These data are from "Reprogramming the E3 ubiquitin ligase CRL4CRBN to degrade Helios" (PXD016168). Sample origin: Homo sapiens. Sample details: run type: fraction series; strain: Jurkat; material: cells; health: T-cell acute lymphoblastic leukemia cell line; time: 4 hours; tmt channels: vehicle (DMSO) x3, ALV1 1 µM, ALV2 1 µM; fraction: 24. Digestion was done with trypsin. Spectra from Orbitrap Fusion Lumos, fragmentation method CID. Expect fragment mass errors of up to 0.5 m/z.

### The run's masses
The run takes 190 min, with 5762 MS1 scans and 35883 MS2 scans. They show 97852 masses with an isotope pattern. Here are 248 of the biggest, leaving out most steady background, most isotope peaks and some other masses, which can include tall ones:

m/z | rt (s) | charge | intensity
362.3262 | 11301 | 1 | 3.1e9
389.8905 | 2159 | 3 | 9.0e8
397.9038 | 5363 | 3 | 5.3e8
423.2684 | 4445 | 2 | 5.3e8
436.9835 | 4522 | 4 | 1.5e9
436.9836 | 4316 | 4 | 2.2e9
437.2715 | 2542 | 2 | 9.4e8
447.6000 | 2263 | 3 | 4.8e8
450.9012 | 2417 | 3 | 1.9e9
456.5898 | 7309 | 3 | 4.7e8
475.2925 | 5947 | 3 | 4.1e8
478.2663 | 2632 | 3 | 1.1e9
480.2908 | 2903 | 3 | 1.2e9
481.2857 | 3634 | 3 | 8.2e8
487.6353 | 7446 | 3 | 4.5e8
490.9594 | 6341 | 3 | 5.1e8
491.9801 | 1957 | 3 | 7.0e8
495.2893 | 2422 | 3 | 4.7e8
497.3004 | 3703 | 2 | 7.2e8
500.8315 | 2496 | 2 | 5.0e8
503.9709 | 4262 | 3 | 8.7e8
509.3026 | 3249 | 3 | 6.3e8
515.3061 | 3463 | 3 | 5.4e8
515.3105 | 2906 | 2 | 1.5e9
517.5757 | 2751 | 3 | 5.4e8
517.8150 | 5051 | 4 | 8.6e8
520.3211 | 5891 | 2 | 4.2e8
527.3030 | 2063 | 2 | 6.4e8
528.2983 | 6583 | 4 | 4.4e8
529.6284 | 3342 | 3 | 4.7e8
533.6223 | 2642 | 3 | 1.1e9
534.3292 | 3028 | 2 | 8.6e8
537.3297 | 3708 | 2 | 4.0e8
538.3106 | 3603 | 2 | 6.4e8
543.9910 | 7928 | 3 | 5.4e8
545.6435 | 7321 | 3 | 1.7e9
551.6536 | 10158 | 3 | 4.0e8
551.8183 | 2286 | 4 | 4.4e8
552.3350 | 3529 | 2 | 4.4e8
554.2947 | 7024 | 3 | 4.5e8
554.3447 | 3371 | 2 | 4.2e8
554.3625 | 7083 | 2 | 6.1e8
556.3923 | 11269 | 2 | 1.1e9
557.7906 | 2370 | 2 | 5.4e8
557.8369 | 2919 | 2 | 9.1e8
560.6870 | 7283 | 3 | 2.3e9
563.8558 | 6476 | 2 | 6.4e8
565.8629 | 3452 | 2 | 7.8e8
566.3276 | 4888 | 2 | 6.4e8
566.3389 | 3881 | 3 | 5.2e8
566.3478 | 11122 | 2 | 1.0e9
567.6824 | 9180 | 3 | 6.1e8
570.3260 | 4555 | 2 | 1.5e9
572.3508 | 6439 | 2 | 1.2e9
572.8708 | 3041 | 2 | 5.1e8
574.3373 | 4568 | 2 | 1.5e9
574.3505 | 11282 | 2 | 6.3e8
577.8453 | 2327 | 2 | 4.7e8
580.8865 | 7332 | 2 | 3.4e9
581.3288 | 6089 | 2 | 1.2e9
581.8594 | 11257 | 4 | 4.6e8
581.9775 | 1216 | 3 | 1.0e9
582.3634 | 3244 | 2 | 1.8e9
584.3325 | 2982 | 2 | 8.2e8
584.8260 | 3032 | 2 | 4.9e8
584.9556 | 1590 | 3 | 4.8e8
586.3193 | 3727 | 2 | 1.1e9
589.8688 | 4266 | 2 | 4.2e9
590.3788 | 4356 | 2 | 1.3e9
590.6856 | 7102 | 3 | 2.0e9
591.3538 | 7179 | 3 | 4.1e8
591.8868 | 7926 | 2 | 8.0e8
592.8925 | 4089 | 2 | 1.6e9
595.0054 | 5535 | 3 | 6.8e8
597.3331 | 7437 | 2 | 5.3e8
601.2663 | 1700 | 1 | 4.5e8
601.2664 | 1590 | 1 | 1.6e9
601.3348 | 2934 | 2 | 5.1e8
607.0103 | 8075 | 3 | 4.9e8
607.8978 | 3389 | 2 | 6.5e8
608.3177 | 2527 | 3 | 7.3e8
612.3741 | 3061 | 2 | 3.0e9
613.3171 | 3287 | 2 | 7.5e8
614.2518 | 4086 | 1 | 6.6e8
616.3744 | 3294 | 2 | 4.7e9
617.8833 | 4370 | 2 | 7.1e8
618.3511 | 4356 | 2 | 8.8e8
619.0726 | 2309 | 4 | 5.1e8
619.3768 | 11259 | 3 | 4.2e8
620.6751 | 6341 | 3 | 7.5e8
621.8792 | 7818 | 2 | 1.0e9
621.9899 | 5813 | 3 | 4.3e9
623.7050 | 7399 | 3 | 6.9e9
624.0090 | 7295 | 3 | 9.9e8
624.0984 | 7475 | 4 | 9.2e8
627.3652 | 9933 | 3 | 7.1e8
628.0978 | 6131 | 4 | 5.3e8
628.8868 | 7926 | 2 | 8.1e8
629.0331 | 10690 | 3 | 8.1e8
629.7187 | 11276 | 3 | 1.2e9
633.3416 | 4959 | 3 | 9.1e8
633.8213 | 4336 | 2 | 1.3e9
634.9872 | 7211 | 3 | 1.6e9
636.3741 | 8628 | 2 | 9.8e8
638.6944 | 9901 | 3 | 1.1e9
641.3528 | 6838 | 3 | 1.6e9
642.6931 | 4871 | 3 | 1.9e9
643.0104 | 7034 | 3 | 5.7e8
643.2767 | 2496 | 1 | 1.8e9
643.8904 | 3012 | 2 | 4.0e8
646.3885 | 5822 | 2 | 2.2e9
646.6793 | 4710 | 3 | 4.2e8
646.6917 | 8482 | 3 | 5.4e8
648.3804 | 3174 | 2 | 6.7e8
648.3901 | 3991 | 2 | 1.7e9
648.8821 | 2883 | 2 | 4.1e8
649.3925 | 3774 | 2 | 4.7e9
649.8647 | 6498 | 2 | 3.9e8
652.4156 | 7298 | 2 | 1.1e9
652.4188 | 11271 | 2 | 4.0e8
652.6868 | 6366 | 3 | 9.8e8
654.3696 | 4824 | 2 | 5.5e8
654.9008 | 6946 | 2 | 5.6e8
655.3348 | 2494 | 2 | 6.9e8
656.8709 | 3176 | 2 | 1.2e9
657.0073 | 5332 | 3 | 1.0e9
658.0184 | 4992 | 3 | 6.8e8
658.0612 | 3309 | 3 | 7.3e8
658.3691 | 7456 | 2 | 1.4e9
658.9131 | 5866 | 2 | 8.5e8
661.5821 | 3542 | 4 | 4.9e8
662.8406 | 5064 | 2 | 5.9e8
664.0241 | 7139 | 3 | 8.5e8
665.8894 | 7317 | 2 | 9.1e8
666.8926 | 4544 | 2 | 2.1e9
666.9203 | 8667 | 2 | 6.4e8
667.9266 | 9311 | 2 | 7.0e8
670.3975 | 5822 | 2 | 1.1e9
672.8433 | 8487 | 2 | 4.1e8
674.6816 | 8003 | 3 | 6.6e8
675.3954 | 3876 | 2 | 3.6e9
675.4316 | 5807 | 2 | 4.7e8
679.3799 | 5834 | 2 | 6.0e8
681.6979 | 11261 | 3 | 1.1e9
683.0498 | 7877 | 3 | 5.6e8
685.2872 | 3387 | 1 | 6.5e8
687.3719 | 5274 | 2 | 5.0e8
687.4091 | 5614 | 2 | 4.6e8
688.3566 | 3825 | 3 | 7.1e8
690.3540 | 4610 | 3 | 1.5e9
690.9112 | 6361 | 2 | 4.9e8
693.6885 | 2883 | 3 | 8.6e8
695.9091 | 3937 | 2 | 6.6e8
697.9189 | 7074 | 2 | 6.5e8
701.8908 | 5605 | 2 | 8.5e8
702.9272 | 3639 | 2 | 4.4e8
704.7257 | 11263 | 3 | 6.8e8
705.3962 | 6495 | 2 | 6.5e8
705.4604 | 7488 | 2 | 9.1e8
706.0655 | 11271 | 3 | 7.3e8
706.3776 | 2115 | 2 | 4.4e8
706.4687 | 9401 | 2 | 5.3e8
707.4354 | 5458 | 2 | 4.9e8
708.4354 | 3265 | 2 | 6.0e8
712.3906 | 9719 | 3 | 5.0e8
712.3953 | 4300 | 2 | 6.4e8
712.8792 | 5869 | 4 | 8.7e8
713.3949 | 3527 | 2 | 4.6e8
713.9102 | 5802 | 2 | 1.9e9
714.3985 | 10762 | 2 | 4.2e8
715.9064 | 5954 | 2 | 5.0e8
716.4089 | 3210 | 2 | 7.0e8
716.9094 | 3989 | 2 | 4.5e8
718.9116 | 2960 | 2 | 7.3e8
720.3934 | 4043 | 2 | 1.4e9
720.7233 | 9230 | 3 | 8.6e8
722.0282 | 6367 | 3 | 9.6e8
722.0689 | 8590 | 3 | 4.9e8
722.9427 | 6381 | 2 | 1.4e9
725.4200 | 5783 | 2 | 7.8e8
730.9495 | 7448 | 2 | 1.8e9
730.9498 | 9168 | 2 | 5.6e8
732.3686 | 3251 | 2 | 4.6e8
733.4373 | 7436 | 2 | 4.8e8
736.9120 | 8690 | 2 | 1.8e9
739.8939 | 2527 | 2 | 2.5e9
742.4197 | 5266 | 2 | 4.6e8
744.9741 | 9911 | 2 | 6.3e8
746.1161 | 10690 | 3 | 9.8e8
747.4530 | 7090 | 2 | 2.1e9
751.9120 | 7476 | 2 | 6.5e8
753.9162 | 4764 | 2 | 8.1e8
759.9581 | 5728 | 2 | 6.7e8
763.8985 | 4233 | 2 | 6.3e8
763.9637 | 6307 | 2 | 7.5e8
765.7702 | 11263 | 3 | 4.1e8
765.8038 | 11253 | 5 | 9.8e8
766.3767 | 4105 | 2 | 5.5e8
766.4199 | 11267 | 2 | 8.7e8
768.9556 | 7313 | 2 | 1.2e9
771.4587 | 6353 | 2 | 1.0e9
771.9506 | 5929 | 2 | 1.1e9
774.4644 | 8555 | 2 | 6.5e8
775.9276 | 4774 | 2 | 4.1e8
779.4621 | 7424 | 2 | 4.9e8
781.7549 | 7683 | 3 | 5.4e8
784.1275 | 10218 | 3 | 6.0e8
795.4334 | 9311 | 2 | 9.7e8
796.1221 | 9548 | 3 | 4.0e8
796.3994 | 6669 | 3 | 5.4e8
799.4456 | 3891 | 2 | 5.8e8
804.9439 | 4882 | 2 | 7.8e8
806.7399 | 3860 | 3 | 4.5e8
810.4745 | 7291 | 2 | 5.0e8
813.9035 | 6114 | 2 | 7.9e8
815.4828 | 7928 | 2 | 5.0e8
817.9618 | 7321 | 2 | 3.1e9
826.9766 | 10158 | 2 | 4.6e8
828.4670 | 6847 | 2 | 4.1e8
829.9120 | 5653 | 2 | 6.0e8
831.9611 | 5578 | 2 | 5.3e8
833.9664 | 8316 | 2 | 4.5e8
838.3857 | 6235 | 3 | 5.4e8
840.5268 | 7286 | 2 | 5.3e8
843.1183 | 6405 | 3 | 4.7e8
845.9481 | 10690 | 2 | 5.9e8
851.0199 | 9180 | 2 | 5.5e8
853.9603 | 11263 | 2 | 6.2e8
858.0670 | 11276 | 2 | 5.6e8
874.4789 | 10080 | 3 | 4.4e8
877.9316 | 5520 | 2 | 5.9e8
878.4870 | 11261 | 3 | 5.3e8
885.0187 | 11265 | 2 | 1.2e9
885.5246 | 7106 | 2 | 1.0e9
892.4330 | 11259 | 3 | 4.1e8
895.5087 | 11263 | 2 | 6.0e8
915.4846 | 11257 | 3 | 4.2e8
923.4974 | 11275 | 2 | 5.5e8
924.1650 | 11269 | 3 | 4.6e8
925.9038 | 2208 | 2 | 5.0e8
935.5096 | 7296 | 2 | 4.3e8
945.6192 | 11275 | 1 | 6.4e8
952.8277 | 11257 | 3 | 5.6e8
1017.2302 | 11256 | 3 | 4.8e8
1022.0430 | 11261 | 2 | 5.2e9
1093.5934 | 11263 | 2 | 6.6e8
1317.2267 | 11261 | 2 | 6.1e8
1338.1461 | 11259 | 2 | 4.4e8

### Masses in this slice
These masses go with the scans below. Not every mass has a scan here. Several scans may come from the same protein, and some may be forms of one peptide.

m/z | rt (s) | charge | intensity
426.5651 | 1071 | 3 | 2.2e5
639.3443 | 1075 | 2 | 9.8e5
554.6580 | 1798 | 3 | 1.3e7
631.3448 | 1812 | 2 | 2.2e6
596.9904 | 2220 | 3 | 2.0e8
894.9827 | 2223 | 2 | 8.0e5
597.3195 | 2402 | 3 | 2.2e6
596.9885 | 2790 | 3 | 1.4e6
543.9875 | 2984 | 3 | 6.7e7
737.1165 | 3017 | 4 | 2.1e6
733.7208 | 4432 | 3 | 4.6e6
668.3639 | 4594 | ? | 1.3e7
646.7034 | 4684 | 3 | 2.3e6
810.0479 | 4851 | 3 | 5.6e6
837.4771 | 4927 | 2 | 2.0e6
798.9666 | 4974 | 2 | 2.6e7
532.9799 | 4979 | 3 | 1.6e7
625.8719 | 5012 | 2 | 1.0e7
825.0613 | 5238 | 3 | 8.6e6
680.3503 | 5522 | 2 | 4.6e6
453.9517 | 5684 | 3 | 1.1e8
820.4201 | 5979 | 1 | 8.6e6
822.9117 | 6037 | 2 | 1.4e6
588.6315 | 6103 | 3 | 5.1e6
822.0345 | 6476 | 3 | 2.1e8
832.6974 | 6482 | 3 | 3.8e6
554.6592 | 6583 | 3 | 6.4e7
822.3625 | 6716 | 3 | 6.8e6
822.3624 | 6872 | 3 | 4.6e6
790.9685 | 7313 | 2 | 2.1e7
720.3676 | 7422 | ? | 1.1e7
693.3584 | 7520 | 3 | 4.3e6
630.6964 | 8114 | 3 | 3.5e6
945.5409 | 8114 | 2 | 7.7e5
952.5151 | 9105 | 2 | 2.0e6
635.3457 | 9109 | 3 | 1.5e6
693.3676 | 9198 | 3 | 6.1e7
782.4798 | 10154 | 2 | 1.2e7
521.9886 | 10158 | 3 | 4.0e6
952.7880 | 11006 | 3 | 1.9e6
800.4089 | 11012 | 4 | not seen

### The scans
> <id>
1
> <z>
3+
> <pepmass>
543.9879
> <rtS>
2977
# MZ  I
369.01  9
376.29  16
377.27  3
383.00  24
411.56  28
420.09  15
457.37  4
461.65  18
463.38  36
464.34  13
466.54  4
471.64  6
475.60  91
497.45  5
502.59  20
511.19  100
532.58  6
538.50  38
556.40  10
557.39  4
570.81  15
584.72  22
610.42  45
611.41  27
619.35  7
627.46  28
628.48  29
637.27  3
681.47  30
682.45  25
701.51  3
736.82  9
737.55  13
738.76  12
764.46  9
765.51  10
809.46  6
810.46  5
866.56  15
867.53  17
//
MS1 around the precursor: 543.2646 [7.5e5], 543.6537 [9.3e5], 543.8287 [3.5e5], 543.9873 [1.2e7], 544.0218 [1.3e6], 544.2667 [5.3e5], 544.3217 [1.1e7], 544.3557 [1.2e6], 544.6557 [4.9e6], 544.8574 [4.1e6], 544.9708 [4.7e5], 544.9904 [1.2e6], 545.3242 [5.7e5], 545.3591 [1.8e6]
What each peak is: y1 376.29; y1 M+1 377.27; b5++ 383.00; b6++ 411.56; b2 457.37; y2 463.38; y2 M+1 464.34; b7++ 475.60; b8++ 511.19; b3 556.40; b3 M+1 557.39; b9++ 584.72; y3 610.42; b4 627.46; y4 681.47; b5 764.46; y5 809.46; y6 866.56
Proposed peptide: (+229.16)-NLVAHGQAFSK(+229.16)
How sure: 0.99

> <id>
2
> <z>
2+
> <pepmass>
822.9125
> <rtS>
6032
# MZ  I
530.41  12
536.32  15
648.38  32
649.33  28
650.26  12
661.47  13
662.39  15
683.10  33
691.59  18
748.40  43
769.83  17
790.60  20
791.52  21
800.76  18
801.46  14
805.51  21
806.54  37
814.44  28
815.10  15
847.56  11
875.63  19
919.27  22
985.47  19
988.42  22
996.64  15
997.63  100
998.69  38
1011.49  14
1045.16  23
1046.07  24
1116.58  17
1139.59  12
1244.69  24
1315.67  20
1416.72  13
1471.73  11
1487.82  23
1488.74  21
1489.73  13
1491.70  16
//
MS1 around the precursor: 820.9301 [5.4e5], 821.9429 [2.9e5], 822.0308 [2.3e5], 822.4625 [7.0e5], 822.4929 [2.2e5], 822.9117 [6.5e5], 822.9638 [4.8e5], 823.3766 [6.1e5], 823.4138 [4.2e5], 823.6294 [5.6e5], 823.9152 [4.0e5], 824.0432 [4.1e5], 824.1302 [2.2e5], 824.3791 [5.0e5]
What each peak is: b3 530.41; b4 661.47; b5 847.56
Proposed peptide: (+229.16)-TAQMWYQQGFR
How sure: 0.90

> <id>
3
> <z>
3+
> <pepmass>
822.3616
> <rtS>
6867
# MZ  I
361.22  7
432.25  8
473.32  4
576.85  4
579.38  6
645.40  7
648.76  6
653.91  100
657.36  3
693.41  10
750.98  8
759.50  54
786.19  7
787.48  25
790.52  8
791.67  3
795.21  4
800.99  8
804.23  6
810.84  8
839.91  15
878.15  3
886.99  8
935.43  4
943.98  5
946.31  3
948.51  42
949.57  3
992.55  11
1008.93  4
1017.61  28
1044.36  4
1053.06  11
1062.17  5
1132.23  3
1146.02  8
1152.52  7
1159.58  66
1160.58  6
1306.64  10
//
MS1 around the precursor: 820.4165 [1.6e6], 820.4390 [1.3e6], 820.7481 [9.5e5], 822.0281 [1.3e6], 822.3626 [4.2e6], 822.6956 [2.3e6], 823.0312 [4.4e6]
What each peak is: y2 361.22; y3 432.25; b3 473.32; y9++ 576.85; y4 579.38; y11++ 653.91; b10++ 657.36; y5 693.41; a5 or y13++ 759.50; b5 787.48; y14++ 839.91; b14++ 886.99; b15++ 943.98; y8 992.55; b16++ 1017.61; b17++ 1053.06; b18++ 1146.02; y9 1152.52; b8 1159.58; b8 M+1 1160.58; y11 1306.64
Proposed peptide: (+229.16)-AGDWQC(+57.02)PN(+0.98)PGC(+57.02)GNQNFAWR
How sure: 0.98

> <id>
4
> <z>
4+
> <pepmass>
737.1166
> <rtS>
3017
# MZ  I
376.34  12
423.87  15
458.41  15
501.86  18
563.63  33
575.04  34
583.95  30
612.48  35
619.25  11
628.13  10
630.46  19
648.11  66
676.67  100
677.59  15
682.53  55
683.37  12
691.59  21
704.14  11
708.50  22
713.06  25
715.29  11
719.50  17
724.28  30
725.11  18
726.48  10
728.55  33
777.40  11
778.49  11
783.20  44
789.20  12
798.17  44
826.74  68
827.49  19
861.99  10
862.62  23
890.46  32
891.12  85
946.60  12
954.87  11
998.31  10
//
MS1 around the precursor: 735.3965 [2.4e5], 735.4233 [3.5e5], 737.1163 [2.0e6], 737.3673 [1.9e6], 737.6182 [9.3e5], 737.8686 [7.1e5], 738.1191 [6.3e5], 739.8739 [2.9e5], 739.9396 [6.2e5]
What each peak is: y1 376.34; y6++ 458.41; b10-H3PO4++ or y8++ 563.63; b9++ 583.95; b10++ 612.48; y9++ 628.13; b11++ 648.11; y10++ 676.67; b12-H2O++ 682.53; b12++ or y4 691.59; p-H3PO4++++ 713.06; b5 777.40; y5 778.49; y12++ 783.20; b14++ 798.17; y13++ 826.74; y14++ or b16-H3PO4++ 861.99; y15++ 890.46; y16++ 954.87; y17++ 998.31
Proposed peptide: (+229.16)-THS(+79.97)AASSSQGASVNPEPLHSSLDK(+229.16)
How sure: 0.35
Other possibilities: (+229.16)-THSAASS(+79.97)SQGASVNPEPLHSSLDK(+229.16) (0.20); (+229.16)-THSAAS(+79.97)SSQGASVNPEPLHSSLDK(+229.16) (0.20); (+229.16)-THSAASSS(+79.97)QGASVNPEPLHSSLDK(+229.16) (0.15)

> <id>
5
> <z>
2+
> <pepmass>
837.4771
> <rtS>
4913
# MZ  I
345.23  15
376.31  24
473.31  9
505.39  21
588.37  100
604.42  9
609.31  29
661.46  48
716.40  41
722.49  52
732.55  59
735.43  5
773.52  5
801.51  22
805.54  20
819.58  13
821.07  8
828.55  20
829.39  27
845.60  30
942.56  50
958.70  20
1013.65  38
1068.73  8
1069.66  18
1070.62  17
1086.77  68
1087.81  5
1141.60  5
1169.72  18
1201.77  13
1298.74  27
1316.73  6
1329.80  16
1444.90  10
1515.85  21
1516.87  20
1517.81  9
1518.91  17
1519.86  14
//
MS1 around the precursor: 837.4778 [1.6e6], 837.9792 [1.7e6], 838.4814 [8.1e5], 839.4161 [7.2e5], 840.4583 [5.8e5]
What each peak is: b1 345.23; y1 376.31; b2 473.31; y2 505.39; b3 588.37; y3 604.42; y4 661.46; b4 716.40; y5 732.55; a5 801.51; b5 829.39; y6 845.60; b6 942.56; y7 958.70; b7 1013.65; y8-H2O 1068.73; y8-NH3 1069.66; y8 1086.77; y8 M+1 1087.81; a9 1141.60; b9 1169.72; y9 1201.77; b10 1298.74; y10 1329.80
Proposed peptide: (+229.16)-DQDQIIAGVEK(+229.16)
How sure: 0.99

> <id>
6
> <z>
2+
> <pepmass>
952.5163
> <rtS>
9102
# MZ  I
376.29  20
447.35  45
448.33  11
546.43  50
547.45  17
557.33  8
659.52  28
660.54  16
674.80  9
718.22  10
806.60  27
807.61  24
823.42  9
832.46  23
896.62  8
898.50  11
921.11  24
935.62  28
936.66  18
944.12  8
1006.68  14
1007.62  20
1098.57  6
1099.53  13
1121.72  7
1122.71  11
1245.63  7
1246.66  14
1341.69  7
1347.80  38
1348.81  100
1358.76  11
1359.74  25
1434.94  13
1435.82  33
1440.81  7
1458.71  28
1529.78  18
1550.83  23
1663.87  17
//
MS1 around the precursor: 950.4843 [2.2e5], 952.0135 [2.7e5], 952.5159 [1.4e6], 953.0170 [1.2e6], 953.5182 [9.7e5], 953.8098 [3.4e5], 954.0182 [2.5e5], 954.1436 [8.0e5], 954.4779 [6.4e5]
What each peak is: y1 376.29; y2 447.35; y2 M+1 448.33; y3 546.43; y3 M+1 547.45; b5 557.33; y4 659.52; y11++ 718.22; y5 806.60; b8 898.50; y6 935.62; y6 M+1 936.66; y7 1006.68; b10 1098.57; y8 1121.72; b11 1245.63; b12-NH3 1341.69; y10 1347.80; b12 1358.76; y11 1434.94; b13-NH3 1440.81
Proposed peptide: LQLDSPEDAEFIVAK(+229.16)
How sure: 0.99

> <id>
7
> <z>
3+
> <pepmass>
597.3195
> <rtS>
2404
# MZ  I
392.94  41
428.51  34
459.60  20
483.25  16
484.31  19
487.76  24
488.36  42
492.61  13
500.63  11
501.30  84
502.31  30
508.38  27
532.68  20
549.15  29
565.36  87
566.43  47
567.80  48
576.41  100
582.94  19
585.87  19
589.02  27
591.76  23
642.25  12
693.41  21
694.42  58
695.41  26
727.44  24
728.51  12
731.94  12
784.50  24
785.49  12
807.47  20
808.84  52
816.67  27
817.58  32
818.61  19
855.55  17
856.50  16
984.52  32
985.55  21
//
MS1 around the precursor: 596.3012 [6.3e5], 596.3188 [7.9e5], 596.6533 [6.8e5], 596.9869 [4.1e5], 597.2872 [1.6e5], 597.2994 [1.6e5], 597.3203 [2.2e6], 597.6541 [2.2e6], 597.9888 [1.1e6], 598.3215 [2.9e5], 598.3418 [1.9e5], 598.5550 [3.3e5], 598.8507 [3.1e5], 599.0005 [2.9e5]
What each peak is: b7++ 428.51; b3 501.30; b3 M+1 502.31; y4 508.38; y5 565.36; y6 693.41; b5 727.44; b5 M+1 728.51; b6 784.50; b6 M+1 785.49; b14++ 808.84; b7 855.55; b8 984.52; b8 M+1 985.55
Proposed peptide: (+229.16)-DGVPEGAQ(+0.98)LQGPVHR
How sure: 0.45
Other possibilities: (+229.16)-DGVPEGAQLQ(+0.98)GPVHR (0.45)

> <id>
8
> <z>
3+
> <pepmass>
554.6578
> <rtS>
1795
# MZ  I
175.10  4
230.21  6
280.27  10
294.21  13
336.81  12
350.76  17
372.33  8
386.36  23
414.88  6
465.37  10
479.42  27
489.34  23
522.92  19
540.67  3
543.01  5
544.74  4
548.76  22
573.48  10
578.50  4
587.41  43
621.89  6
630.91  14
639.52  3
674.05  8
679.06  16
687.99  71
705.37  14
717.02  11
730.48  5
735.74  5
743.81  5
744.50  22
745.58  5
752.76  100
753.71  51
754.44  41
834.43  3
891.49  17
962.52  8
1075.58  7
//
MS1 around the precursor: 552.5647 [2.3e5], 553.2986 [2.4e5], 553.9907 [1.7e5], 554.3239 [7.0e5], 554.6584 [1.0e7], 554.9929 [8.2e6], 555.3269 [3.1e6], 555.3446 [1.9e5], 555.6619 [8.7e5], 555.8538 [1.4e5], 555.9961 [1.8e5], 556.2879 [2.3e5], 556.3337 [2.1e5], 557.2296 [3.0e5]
What each peak is: y1 175.10; b1++ 294.21; b2++ 350.76; b3++ 386.36; b4++ 414.88; b5++ 479.42; y4 489.34; b6++ 522.92; p-H2O+++ 548.76; b7-H2O++ 578.50; b7++ or b1 587.41; b8-H2O++ 621.89; b8++ 630.91; b9-H2O++ 679.06; b9++ 687.99; y6 705.37; b10++ 744.50; y7 834.43; y8 891.49; y9 962.52; y10 1075.58
Proposed peptide: (+229.16)-K(+229.16)LAGESESNLR
How sure: 0.99

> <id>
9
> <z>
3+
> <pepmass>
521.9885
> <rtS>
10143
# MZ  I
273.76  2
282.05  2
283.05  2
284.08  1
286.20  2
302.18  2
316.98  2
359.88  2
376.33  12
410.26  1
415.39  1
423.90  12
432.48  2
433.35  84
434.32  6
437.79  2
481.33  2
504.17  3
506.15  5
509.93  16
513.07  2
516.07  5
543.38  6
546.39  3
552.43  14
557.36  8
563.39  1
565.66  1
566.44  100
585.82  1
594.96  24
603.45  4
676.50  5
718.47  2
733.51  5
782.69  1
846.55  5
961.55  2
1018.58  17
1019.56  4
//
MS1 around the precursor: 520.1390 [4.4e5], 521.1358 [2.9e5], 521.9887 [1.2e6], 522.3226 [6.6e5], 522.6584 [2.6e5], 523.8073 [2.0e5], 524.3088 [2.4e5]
What each peak is: y1 376.33; b6++ 423.90; y2 433.35; y2 M+1 434.32; b8++ 509.93; p-H2O+++ 516.07; y3 546.39; b9-H2O++ 557.36; b3 563.39; b9++ 566.44; b10++ 594.96; y4 603.45; b4 676.50; y5 718.47; b5 733.51; b6 846.55; b7 961.55; b8 1018.58; b8 M+1 1019.56
Proposed peptide: (+229.16)-YGLIGLN(+0.98)GIGK(+229.16)
How sure: 0.99

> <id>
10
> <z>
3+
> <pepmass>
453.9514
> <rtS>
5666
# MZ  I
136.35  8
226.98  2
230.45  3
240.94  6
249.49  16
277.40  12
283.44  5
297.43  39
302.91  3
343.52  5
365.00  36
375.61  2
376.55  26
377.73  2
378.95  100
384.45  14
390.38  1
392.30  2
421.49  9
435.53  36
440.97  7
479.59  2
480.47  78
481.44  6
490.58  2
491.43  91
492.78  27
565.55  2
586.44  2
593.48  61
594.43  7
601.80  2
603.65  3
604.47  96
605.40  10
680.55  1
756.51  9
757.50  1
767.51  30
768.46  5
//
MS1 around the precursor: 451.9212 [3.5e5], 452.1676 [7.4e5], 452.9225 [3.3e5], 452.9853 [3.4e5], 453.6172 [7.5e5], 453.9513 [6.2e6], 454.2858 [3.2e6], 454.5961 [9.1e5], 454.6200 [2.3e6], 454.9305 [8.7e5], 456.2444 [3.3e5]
What each peak is: b2++ 240.94; b3++ 297.43; y3++ 302.91; y1 376.55; y1 M+1 377.73; b4++ 378.95; y4++ 384.45; b5++ 435.53; y5++ 440.97; b2 480.47; b2 M+1 481.44; y2 491.43; b6++ 492.78; a3 565.55; b3 593.48; b3 M+1 594.43; y3 604.47; y3 M+1 605.40; b4 756.51; b4 M+1 757.50; y4 767.51; y4 M+1 768.46
Proposed peptide: (+229.16)-IHIYLDK(+229.16)
How sure: 0.99

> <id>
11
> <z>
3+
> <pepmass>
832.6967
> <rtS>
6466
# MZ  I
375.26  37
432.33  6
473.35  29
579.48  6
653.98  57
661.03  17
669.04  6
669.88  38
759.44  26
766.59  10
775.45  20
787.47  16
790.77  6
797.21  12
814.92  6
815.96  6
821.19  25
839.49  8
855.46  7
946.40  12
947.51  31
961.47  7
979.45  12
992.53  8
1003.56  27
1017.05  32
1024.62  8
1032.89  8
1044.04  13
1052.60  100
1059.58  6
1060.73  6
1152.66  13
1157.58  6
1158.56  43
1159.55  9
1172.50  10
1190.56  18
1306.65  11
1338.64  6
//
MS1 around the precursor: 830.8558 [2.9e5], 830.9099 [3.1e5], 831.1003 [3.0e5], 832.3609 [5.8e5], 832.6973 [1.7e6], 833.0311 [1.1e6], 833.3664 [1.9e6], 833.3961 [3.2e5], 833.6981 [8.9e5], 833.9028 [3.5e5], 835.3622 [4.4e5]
What each peak is: none made
Proposed peptide: no confident match

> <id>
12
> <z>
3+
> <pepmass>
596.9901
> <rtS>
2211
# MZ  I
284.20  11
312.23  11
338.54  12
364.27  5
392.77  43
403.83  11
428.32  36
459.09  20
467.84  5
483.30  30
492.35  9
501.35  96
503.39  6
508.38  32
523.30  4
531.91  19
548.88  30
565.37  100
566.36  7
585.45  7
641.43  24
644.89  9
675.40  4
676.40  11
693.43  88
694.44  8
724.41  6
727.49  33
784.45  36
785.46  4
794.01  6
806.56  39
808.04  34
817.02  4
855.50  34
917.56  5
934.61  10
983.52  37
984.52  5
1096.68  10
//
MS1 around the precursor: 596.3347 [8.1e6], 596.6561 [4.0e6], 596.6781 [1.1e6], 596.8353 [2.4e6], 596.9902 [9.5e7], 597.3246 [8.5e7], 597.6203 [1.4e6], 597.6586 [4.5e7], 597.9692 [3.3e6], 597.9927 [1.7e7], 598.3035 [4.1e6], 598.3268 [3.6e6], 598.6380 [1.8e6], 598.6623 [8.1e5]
What each peak is: y2 312.23; b5++ 364.27; y7++ 403.83; b7++ 428.32; y8++ 467.84; b3-H2O or b8-H2O++ 483.30; b8++ 492.35; b3 501.35; y9++ 503.39; y4 508.38; y10++ 531.91; b9++ 548.88; y5 565.37; y5 M+1 566.36; b11++ 641.43; y12++ 644.89; y6-H2O 675.40; y6-NH3 676.40; y6 693.43; b5 727.49; b6 784.45; b6 M+1 785.46; y7 806.56; b14++ 808.04; b7 855.50; y8-NH3 917.56; y8 934.61; b8 983.52; b8 M+1 984.52; b9 1096.68
Proposed peptide: (+229.16)-DGVPEGAQLQGPVHR
How sure: 0.99

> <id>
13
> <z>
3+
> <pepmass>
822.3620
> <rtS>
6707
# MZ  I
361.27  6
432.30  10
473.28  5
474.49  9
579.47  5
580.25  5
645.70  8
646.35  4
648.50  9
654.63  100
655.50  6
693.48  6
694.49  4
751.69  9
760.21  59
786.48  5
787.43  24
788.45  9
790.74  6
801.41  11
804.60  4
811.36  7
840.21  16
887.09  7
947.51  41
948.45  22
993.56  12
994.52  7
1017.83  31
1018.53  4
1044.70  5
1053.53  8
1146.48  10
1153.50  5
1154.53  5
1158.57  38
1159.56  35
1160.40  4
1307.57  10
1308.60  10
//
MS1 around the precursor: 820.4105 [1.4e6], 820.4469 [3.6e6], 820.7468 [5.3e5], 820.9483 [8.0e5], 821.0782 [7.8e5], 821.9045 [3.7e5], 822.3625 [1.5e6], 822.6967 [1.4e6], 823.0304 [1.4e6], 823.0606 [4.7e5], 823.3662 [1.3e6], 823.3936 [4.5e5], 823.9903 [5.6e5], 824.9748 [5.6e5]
Same precursor as scan 3, but 3 min earlier. A modification may sit on another residue here, which would move the fragments between the two sites. Recurring here: that scan's b14++, b16++, b18++, y2, y3, y4, y5 and y14++.
What each peak is: y2 361.27; y3 432.30; b3 473.28; b6++ 474.49; y4 579.47; y11++ 654.63; y5 693.48; y13++ 760.21; b5 787.43; b5 M+1 788.45; y14++ 840.21; b14++ 887.09; b6 947.51; b6 M+1 948.45; y8 993.56; y8 M+1 994.52; b16++ 1017.83; b18++ 1146.48; y9 1153.50; b8 1158.57; y11 1307.57; y11 M+1 1308.60
Proposed peptide: (+229.16)-AGDWQC(+57.02)PNPGC(+57.02)GN(+0.98)QNFAWR
How sure: 0.50
Other possibilities: (+229.16)-AGDWQC(+57.02)PNPGC(+57.02)GNQ(+0.98)NFAWR (0.35); (+229.16)-AGDWQC(+57.02)PNPGC(+57.02)GNQN(+0.98)FAWR (0.10)

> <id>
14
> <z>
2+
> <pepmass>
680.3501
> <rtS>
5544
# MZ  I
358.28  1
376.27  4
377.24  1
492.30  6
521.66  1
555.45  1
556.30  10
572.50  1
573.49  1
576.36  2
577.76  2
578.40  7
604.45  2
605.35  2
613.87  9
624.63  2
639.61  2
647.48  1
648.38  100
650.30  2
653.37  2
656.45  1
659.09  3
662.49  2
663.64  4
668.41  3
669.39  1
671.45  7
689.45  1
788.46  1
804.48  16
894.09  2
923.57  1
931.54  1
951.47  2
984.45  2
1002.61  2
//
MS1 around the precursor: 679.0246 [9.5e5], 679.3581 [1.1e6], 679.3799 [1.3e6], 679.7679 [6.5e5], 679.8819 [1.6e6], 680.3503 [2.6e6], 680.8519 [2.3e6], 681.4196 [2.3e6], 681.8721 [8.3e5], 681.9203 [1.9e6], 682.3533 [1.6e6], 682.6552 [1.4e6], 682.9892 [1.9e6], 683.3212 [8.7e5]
What each peak is: y4 556.30; b5 804.48; y8-H2O 984.45
Proposed peptide: (+229.16)-QAFIDFM(+15.99)SR
How sure: 0.99

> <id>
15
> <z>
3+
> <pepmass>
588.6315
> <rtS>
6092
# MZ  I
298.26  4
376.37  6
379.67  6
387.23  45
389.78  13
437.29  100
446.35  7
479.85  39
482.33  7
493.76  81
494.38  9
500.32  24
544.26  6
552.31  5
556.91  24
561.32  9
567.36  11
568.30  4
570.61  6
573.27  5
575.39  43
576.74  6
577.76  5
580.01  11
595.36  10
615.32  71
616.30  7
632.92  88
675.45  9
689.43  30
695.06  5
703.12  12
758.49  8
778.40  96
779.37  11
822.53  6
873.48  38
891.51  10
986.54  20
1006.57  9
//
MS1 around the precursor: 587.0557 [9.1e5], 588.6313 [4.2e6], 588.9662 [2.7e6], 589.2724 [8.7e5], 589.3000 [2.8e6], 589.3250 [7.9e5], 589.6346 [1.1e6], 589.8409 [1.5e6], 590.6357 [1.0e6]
What each peak is: b3++ 298.26; b4++ 379.67; y3 387.23; y6++ 389.78; b5++ 437.29; y7++ 446.35; b6++ 493.76; y4 500.32; a3 567.36; b7++ 575.39; b3 595.36; y5 615.32; y5 M+1 616.30; b8++ 632.92; b9++ 689.43; b4 758.49; y6 778.40; y6 M+1 779.37; b5 873.48; y7 891.51; b6 986.54; y8 1006.57
Proposed peptide: (+229.16)-HDLYDIYDLPDR
How sure: 0.99

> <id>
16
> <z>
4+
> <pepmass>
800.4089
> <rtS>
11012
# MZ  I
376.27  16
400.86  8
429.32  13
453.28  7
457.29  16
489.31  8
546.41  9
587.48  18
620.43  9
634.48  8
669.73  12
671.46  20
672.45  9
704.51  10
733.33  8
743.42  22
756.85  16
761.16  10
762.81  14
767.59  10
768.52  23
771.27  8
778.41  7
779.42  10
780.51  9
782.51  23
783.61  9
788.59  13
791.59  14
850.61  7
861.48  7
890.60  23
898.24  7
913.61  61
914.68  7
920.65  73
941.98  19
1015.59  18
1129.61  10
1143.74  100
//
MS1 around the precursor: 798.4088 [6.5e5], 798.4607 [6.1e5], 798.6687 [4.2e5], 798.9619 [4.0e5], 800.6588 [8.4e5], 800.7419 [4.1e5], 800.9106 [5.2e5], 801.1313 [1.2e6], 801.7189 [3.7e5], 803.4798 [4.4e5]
What each peak is: y1 376.27; b7++ 400.86; b2 429.32; b8++ 457.29; y2 489.31; y3 546.41; b10++ or a4 587.48; b6 743.42; b7-H2O 782.51; b7-H2O M+1 783.61; y6 850.61; b8 913.61; b8 M+1 914.68; y14++ 920.65; y18++ 1143.74
Proposed peptide: (+229.16)-QASVGAGIPYSVPAWSC(+57.02)QM(+15.99)IC(+57.02)GSGLK(+229.16)
How sure: 0.90

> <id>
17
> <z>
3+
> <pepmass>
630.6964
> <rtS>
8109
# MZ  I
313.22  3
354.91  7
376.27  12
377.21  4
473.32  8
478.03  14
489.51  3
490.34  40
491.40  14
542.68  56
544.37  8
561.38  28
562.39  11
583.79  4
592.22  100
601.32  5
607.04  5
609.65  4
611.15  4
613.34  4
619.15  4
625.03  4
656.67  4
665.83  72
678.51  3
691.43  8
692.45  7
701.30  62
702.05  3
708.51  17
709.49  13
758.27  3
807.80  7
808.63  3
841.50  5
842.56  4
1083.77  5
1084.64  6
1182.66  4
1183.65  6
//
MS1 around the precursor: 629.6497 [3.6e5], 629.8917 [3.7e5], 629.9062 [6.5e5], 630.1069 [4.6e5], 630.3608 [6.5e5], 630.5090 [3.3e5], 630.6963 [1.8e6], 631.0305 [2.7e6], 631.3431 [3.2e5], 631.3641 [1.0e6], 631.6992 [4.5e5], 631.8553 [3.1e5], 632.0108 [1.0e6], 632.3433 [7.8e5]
What each peak is: y4++ 354.91; y1 376.27; y1 M+1 377.21; y2-NH3 473.32; b7++ 478.03; y2 490.34; y2 M+1 491.40; b8++ 542.68; y3-NH3 544.37; y3 561.38; y3 M+1 562.39; b9++ 592.22; b10++ 665.83; y4-NH3 691.43; b11++ 701.30; y4 708.51; b6 841.50; b8 1083.77; b9 1182.66
Proposed peptide: (+229.16)-PVTGEQIEVFANK(+229.16)
How sure: 0.99

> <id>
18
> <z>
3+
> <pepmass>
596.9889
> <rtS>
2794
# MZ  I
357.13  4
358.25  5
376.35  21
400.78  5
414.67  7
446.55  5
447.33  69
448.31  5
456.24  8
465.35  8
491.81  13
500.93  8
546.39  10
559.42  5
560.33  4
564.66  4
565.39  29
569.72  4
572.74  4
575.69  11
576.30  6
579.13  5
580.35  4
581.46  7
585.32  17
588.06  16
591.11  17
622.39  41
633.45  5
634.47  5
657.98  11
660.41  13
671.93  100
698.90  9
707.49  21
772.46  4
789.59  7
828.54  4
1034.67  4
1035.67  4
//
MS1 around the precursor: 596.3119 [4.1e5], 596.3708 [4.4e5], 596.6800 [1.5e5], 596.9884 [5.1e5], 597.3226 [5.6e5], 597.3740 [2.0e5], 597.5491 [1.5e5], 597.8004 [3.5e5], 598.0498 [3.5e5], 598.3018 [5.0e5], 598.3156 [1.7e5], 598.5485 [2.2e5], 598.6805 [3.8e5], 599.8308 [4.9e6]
What each peak is: y1 376.35; y2 447.33; y2 M+1 448.31; b6-H2O++ 456.24; b6++ 465.35; b7-H2O++ 491.81; b7++ 500.93; y3 546.39; b8++ 565.39; p-H2O+++ 591.11; b9++ 622.39; y4 660.41; b10++ 671.93; b11++ 707.49; y5-NH3 772.46; y5 789.59; b5 828.54
Proposed peptide: (+229.16)-C(+57.02)HMGITAENVAK(+229.16)
How sure: 0.99

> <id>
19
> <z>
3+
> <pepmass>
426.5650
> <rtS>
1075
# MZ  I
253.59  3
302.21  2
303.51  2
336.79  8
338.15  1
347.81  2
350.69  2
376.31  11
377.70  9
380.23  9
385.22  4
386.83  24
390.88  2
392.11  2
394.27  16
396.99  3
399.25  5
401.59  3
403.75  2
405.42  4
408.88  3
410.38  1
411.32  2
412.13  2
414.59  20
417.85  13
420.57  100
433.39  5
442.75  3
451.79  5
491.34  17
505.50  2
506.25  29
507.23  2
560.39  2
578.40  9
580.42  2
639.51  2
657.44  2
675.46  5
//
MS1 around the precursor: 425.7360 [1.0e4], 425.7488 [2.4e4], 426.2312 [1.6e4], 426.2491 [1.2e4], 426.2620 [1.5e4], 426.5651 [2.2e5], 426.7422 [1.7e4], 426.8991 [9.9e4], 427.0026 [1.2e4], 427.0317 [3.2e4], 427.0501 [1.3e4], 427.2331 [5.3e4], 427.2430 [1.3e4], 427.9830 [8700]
What each peak is: b4++ 350.69; y1 376.31; y5-H2O++ 377.70; b5-H2O++ 385.22; y5++ 386.83; b5++ 394.27; p-H2O+++ 420.57; b6-H2O++ 442.75; y2 491.34; b2 506.25; b2 M+1 507.23; y3 578.40; y4 675.46
Proposed peptide: (+229.16)-EM(+15.99)PPSDK(+229.16)
How sure: 0.99

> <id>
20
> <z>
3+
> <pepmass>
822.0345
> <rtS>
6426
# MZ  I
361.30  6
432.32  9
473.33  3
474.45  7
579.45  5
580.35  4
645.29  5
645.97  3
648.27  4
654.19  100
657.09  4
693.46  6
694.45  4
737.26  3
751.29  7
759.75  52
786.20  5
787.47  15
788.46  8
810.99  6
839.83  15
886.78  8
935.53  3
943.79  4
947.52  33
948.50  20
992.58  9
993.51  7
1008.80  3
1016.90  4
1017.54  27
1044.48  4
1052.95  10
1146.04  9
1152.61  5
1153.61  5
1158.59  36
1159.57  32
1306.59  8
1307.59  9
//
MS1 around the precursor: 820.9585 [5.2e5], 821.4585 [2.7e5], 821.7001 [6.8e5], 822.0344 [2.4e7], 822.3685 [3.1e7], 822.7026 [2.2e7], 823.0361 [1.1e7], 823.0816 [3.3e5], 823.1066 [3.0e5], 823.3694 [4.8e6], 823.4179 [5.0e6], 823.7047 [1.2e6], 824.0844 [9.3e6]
Against scan 3, this peptide measures about 0.98 Da lighter. The peaks in common include that scan's y3, y4, y5, y8, y9, y11, y11++ and y14++.
What each peak is: y2 361.30; y3 432.32; b3 473.33; y4 579.45; y11++ 654.19; b10++ 657.09; y5 693.46; y5 M+1 694.45; y13++ 759.75; b5 787.47; b5 M+1 788.46; y14++ 839.83; b14++ 886.78; y7 935.53; b15++ 943.79; b6 947.52; b6 M+1 948.50; y8 992.58; y8 M+1 993.51; b7 1044.48; y9 1152.61; b8 1158.59; b8 M+1 1159.57; y11 1306.59
Proposed peptide: (+229.16)-AGDWQC(+57.02)PNPGC(+57.02)GNQNFAWR
How sure: 0.99

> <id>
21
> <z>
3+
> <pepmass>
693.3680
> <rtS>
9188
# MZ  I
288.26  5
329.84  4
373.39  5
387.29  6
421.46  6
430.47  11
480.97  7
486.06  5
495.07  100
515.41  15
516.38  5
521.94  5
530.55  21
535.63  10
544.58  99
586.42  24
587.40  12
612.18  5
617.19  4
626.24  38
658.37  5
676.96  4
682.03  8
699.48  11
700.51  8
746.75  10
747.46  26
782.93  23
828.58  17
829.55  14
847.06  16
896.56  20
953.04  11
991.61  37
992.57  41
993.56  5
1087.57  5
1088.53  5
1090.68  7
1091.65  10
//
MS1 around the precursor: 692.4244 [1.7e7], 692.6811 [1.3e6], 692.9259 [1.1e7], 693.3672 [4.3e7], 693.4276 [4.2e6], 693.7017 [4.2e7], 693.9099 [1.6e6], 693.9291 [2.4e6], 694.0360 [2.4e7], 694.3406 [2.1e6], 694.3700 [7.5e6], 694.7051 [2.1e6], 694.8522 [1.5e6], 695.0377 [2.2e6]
What each peak is: y2 288.26; b4++ 329.84; b5++ 373.39; y3 387.29; b6++ 430.47; b7++ 495.07; y4 515.41; y4 M+1 516.38; b8++ 544.58; y5 586.42; y5 M+1 587.40; b9++ 626.24; b4 658.37; y6 699.48; b11++ 746.75; y7 828.58; y8 991.61; b8 1087.57; y9 1090.68
Proposed peptide: (+229.16)-GAHYSNEVYELAQVLR
How sure: 0.99

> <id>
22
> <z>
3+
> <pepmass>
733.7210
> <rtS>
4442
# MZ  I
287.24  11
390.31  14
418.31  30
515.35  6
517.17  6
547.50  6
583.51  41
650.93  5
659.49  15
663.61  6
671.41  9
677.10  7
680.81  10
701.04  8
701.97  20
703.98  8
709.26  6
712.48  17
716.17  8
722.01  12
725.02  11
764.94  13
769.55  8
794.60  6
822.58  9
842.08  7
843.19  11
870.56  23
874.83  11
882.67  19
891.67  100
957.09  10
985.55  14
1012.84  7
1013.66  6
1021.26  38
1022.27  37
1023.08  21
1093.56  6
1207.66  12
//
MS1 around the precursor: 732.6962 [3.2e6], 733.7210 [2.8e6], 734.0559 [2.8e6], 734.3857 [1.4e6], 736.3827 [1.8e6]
What each peak is: b1 287.24; a2 390.31; b2 418.31; b3 515.35; y13++ 547.50; b12++ 659.49; y7 671.41; b15++ 764.94; b6 822.58; b17++ 842.08; y19++ 843.19; b18++ 870.56; y10 or y20-H2O++ 882.67; y20++ 891.67; y21++ 957.09; y13 1093.56; y15 1207.66
Proposed peptide: (+229.16)-GMPPPLR(+14.02)GGPGGPGGPGGPMGR
How sure: 0.90

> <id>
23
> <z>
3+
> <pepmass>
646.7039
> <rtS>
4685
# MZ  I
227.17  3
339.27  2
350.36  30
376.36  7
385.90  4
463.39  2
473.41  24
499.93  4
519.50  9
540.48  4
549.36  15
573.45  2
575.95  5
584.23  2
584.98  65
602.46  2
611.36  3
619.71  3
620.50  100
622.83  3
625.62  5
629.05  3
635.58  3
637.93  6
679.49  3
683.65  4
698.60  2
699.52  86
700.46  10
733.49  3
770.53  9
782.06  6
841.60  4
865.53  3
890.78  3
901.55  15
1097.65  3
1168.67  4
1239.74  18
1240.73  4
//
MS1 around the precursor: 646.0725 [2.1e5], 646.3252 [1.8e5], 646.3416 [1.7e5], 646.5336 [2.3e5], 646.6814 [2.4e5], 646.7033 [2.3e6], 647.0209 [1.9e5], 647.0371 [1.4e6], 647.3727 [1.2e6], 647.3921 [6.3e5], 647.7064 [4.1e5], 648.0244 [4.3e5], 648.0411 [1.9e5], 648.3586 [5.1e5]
What each peak is: y4++ 350.36; y1 376.36; y5++ 385.90; y2 473.41; b7++ 499.93; y8++ 519.50; b8-H2O++ 540.48; b8++ 549.36; b9++ 584.98; y3 602.46; b10-H2O++ 611.36; b10++ 620.50; y4 699.52; y4 M+1 700.46; b12++ 733.49; y5 770.53; b13++ 782.06; y6 841.60; b6 901.55; b8 1097.65; b9 1168.67; b10 1239.74; b10 M+1 1240.73
Proposed peptide: (+229.16)-TLAQEEPVAAPEPK(+229.16)
How sure: 0.99

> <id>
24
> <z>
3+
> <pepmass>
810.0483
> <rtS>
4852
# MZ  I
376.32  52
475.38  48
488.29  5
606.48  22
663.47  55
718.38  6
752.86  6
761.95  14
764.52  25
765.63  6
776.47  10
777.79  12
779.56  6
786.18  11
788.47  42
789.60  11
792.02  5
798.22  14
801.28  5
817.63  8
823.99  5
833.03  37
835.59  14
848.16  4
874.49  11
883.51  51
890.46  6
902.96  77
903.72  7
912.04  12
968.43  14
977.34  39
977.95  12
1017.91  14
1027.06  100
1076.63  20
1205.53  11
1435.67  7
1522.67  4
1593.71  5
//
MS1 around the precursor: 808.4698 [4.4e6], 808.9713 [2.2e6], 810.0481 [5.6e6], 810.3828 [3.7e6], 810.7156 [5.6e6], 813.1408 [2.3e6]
What each peak is: y1 376.32; y2 475.38; b3 488.29; y3 606.48; y4 663.47; b11++ 718.38; b12-H2O++ 752.86; b12++ 761.95; y5 764.52; y5 M+1 765.63; b5 776.47; b13-H2O++ 788.47; y13++ 798.22; y6-H2O 817.63; b14-H2O++ 823.99; b14++ 833.03; y6 835.59; b15-H2O++ 874.49; b15++ 883.51; b7 890.46; b16-H2O++ 902.96; b16++ 912.04; b17-H2O++ 968.43; b17++ 977.34; b18-H2O++ 1017.91; b18++ 1027.06; b8 1076.63; b9 1205.53; b11 1435.67; b12 1522.67; b13 1593.71
Proposed peptide: (+229.16)-GSNC(+57.02)QGGWEDDSAATGMVK(+229.16)
How sure: 0.99

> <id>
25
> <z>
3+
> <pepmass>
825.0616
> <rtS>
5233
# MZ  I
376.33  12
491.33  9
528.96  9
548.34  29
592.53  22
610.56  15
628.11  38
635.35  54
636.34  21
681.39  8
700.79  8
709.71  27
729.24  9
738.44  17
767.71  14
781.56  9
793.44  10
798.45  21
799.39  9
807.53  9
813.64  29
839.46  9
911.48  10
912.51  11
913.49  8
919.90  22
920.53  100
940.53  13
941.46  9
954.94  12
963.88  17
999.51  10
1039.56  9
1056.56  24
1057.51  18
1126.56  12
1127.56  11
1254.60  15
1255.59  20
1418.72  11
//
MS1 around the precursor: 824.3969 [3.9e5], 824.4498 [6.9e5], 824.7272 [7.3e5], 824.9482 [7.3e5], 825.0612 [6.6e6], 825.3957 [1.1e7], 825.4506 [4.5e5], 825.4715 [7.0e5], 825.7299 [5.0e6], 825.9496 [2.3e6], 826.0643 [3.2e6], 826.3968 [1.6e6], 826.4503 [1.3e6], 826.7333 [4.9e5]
What each peak is: y1 376.33; y2 491.33; y8++ 528.96; y3 548.34; b10++ 592.53; y9++ 610.56; b11++ 628.11; y4 635.35; y4 M+1 636.34; b5 681.39; b12++ 709.71; b6 738.44; y12++ 767.71; b14++ 781.56; y5 798.45; y5 M+1 799.39; b7 839.46; y6 912.51; y6 M+1 913.49; b16++ 919.90; b8 940.53; b8 M+1 941.46; b17++ 963.88; y7 999.51; y8-NH3 1039.56; y8 1056.56; y8 M+1 1057.51; b9 1126.56; b9 M+1 1127.56; b11 1254.60
Proposed peptide: (+229.16)-SGGSYGTTWGAYGSNYSGDK(+229.16)
How sure: 0.99

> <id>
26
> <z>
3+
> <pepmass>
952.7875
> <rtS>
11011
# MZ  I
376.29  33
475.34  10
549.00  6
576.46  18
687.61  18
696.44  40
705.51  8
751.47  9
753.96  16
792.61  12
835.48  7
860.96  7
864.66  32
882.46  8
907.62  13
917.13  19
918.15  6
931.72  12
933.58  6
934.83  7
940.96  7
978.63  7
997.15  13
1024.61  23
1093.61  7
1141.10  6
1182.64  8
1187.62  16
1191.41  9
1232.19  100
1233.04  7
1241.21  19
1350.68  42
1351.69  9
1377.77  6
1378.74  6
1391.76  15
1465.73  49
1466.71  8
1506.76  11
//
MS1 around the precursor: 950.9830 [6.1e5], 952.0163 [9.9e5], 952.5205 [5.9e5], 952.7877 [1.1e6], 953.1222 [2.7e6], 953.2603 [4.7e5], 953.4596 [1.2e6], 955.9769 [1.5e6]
What each peak is: y1 376.29; y2 475.34; y3 576.46; y11-H2O++ or y4-H2O 687.61; y11++ 696.44; y4 705.51; b4 751.47; y12++ 753.96; y5 792.61; y13++ 835.48; b5 864.66; b12++ 882.46; y6 907.62; y14++ 917.13; y7 978.63; y15++ 997.15; b6 1024.61; y8 1093.61; b17++ 1141.10; b18-H2O++ 1182.64; b7 1187.62; b18++ 1191.41; b19-H2O++ 1232.19; b19++ 1241.21; b8 1350.68; b8 M+1 1351.69; y11 1391.76; b9 1465.73; b9 M+1 1466.71; y12 1506.76
Proposed peptide: (+229.16)-C(+57.02)FTLLC(+57.02)YYDPNSDADSETVK(+229.16)
How sure: 0.99

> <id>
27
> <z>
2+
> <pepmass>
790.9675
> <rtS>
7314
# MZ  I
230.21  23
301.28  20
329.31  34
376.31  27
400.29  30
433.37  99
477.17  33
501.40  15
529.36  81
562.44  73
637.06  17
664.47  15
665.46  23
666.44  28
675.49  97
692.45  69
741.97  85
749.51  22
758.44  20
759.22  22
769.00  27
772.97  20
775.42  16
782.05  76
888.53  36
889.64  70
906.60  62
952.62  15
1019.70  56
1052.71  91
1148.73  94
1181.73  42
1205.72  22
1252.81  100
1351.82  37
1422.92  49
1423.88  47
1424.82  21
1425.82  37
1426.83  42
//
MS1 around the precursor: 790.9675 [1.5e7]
What each peak is: a1 301.28; b1 329.31; y1 376.31; b2 400.29; y2 433.37; a3 501.40; b3 529.36; y3 562.44; a4 664.47; y4 675.49; b4 692.45; b5-H2O 775.42; p-H2O++ 782.05; b6-H2O 888.53; y6 889.64; b6 906.60; b7 1019.70; y7 1052.71; b8 1148.73; y8 1181.73; b9 1205.72; y9 1252.81
Proposed peptide: (+229.16)-VAEYTILEGK(+229.16)
How sure: 0.99

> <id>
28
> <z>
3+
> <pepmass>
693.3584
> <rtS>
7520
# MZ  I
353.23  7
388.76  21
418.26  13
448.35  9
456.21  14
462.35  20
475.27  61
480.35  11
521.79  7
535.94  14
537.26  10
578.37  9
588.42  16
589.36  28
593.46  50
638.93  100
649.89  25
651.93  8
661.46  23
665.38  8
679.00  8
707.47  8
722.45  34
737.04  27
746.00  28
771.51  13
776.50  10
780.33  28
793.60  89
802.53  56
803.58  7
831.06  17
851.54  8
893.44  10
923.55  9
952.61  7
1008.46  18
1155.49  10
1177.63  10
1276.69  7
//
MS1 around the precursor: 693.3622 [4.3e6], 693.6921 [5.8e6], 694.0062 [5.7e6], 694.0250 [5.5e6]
What each peak is: none made
Proposed peptide: unassigned

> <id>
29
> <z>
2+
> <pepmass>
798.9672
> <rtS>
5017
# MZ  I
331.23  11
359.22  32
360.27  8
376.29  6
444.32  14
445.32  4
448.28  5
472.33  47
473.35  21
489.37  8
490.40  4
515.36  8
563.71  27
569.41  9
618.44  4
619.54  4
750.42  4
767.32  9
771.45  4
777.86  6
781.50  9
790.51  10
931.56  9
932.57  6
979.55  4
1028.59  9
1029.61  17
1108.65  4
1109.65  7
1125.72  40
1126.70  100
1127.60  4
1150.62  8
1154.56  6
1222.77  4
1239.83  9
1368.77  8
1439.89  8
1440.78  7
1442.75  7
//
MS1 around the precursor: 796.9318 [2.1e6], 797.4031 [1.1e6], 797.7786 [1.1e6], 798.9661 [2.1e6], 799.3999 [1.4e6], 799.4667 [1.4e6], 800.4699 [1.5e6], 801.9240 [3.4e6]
What each peak is: a1 331.23; b1 359.22; b1 M+1 360.27; y1 376.29; a2 444.32; b2 472.33; b2 M+1 473.35; y2 489.37; y8++ 563.71; b3 569.41; y3 618.44; y6 931.56; y6 M+1 932.57; b7 979.55; y7 1028.59; y8 1125.72
Proposed peptide: (+229.16)-ELPPPSEEIK(+229.16)
How sure: 0.99

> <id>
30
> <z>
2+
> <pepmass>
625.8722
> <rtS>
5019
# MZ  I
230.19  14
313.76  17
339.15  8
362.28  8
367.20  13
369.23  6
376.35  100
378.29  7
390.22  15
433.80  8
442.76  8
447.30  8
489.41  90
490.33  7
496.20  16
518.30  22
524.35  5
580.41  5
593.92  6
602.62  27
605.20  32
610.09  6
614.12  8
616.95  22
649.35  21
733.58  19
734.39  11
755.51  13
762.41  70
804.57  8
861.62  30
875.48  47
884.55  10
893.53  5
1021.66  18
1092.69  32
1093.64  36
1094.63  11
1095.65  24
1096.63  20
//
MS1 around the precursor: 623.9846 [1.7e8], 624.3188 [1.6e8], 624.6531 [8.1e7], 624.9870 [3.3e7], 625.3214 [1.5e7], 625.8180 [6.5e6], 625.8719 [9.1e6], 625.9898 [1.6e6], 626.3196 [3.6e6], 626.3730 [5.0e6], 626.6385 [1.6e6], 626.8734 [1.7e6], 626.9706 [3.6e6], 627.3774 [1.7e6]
What each peak is: a1 362.28; y4++ 367.20; y1 376.35; b1 390.22; b2 447.30; y2 489.41; b3 518.30; y3 602.62; p-H2O++ 616.95; b4 649.35; y4 733.58; y4 M+1 734.39; b5 762.41; y5 804.57; y6 861.62; b6 875.48
Proposed peptide: (+229.16)-C(+57.02)GAMILK(+229.16)
How sure: 0.99

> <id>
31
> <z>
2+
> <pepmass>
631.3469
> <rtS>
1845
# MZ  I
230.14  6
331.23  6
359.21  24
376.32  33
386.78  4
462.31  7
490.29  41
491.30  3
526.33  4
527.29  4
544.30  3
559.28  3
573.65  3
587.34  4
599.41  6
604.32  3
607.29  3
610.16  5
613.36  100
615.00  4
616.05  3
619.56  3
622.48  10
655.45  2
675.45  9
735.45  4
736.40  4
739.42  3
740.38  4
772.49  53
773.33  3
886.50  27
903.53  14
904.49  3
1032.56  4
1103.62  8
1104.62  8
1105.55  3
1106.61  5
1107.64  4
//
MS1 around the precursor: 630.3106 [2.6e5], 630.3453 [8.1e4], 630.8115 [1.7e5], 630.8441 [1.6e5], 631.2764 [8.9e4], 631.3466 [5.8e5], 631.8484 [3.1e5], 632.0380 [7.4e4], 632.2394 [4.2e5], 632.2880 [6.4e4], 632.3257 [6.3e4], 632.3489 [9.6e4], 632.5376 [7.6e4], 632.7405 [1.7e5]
Against scan 19, this peptide measures about 15.99 Da lighter. The peaks in common include that scan's y1, y2, y4 and y5++. Moved by the same mass: scan 19's b2 to 490.29.
What each peak is: a1 331.23; b1 359.21; y1 376.32; y5++ 386.78; a2 462.31; b2 490.29; y2 491.30; a3 559.28; b3 587.34; p-H2O++ 622.48; y4 675.45; y5 772.49; y5 M+1 773.33; b6 886.50; y6 903.53; y6 M+1 904.49
Proposed peptide: (+229.16)-EMPPSDK(+229.16)
How sure: 0.99

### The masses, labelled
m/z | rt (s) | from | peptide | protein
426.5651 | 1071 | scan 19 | (+229.16)-EM(+15.99)PPSDK(+229.16) | ABCF2
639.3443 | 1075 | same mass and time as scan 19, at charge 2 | (+229.16)-EM(+15.99)PPSDK(+229.16) | ABCF2
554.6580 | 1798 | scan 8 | (+229.16)-K(+229.16)LAGESESNLR | VCP
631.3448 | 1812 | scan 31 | (+229.16)-EMPPSDK(+229.16) | ABCF2
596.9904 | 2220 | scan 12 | (+229.16)-DGVPEGAQLQGPVHR | YBX3
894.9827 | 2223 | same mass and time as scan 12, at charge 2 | (+229.16)-DGVPEGAQLQGPVHR | YBX3
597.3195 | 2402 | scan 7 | (+229.16)-DGVPEGAQ(+0.98)LQGPVHR (site uncertain) | YBX3
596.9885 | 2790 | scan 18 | (+229.16)-C(+57.02)HMGITAENVAK(+229.16) | ACAT2
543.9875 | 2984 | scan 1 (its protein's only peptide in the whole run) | (+229.16)-NLVAHGQAFSK(+229.16) | ARMC6 (rests on one peptide)
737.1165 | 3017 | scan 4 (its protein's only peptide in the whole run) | (+229.16)-THS(+79.97)AASSSQGASVNPEPLHSSLDK(+229.16) (site uncertain) | TSC1 (rests on one peptide)
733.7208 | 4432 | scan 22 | (+229.16)-GMPPPLR(+14.02)GGPGGPGGPGGPMGR | EWSR1
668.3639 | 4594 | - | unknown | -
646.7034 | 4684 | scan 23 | (+229.16)-TLAQEEPVAAPEPK(+229.16) | SRRM1
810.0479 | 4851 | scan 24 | (+229.16)-GSNC(+57.02)QGGWEDDSAATGMVK(+229.16) | TNRC6A
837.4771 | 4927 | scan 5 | (+229.16)-DQDQIIAGVEK(+229.16) | PHF20L1
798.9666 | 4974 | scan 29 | (+229.16)-ELPPPSEEIK(+229.16) | THOC1
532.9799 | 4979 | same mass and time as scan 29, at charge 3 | (+229.16)-ELPPPSEEIK(+229.16) | THOC1
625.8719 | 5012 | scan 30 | (+229.16)-C(+57.02)GAMILK(+229.16) | HAUS4
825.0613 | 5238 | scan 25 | (+229.16)-SGGSYGTTWGAYGSNYSGDK(+229.16) | TNRC6A
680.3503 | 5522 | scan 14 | (+229.16)-QAFIDFM(+15.99)SR | ACTN4 (or a close relative)
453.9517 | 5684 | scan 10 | (+229.16)-IHIYLDK(+229.16) | EWSR1
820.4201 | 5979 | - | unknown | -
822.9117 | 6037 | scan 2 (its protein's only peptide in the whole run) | (+229.16)-TAQMWYQQGFR | POLL (rests on one peptide)
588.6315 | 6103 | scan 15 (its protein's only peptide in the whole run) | (+229.16)-HDLYDIYDLPDR | ZC3H10 (rests on one peptide)
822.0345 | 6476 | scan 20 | (+229.16)-AGDWQC(+57.02)PNPGC(+57.02)GNQNFAWR | EWSR1
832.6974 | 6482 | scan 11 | unknown | -
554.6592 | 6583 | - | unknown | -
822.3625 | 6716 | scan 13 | (+229.16)-AGDWQC(+57.02)PNPGC(+57.02)GN(+0.98)QNFAWR (site uncertain) | EWSR1
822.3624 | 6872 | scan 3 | (+229.16)-AGDWQC(+57.02)PN(+0.98)PGC(+57.02)GNQNFAWR | EWSR1
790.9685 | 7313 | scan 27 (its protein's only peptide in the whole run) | (+229.16)-VAEYTILEGK(+229.16) | CEP120 (rests on one peptide)
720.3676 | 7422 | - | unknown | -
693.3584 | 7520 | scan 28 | unknown | -
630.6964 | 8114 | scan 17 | (+229.16)-PVTGEQIEVFANK(+229.16) | THOC1
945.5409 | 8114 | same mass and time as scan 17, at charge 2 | (+229.16)-PVTGEQIEVFANK(+229.16) | THOC1
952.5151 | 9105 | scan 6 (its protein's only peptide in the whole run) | LQLDSPEDAEFIVAK(+229.16) | PSMD3 (rests on one peptide)
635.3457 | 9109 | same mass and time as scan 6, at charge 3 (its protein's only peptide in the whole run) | LQLDSPEDAEFIVAK(+229.16) | PSMD3 (rests on one peptide)
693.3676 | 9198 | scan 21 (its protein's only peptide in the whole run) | (+229.16)-GAHYSNEVYELAQVLR | GIMAP1 (rests on one peptide)
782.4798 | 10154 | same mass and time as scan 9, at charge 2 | (+229.16)-YGLIGLN(+0.98)GIGK(+229.16) | ABCF2
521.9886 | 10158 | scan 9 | (+229.16)-YGLIGLN(+0.98)GIGK(+229.16) | ABCF2
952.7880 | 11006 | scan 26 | (+229.16)-C(+57.02)FTLLC(+57.02)YYDPNSDADSETVK(+229.16) | HAUS4
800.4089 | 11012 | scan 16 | (+229.16)-QASVGAGIPYSVPAWSC(+57.02)QM(+15.99)IC(+57.02)GSGLK(+229.16) | ACAT2

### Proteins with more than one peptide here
- Scans 3, 10, 13, 20 and 22: 3 peptides of RNA-binding protein EWS (EWSR1, Q01844). These scans cover residues 398-404, 465-486 and 519-537 of its 656 residues.
- Scans 9, 19 and 31: 2 peptides of ATP-binding cassette sub-family F member 2 (ABCF2, Q9UG63). These scans cover residues 114-124 and 150-156 of its 623 residues.
- Scans 16 and 18: 2 peptides of Acetyl-CoA acetyltransferase, cytosolic (ACAT2, Q9BWD1). These scans cover residues 72-97 and 158-169 of its 397 residues.
- Scans 17 and 29: 2 peptides of THO complex subunit 1 (THOC1, Q96FV9). These scans cover residues 532-541 and 568-580 of its 657 residues.
- Scans 24 and 25: 2 peptides of Trinucleotide repeat-containing gene 6A protein (TNRC6A, Q8NDV7). These scans cover residues 514-533 and 797-815 of its 1962 residues.
- Scans 26 and 30: 2 peptides of HAUS augmin-like complex subunit 4 (HAUS4, Q9H6D7). These scans cover residues 176-195 and 272-278 of its 363 residues.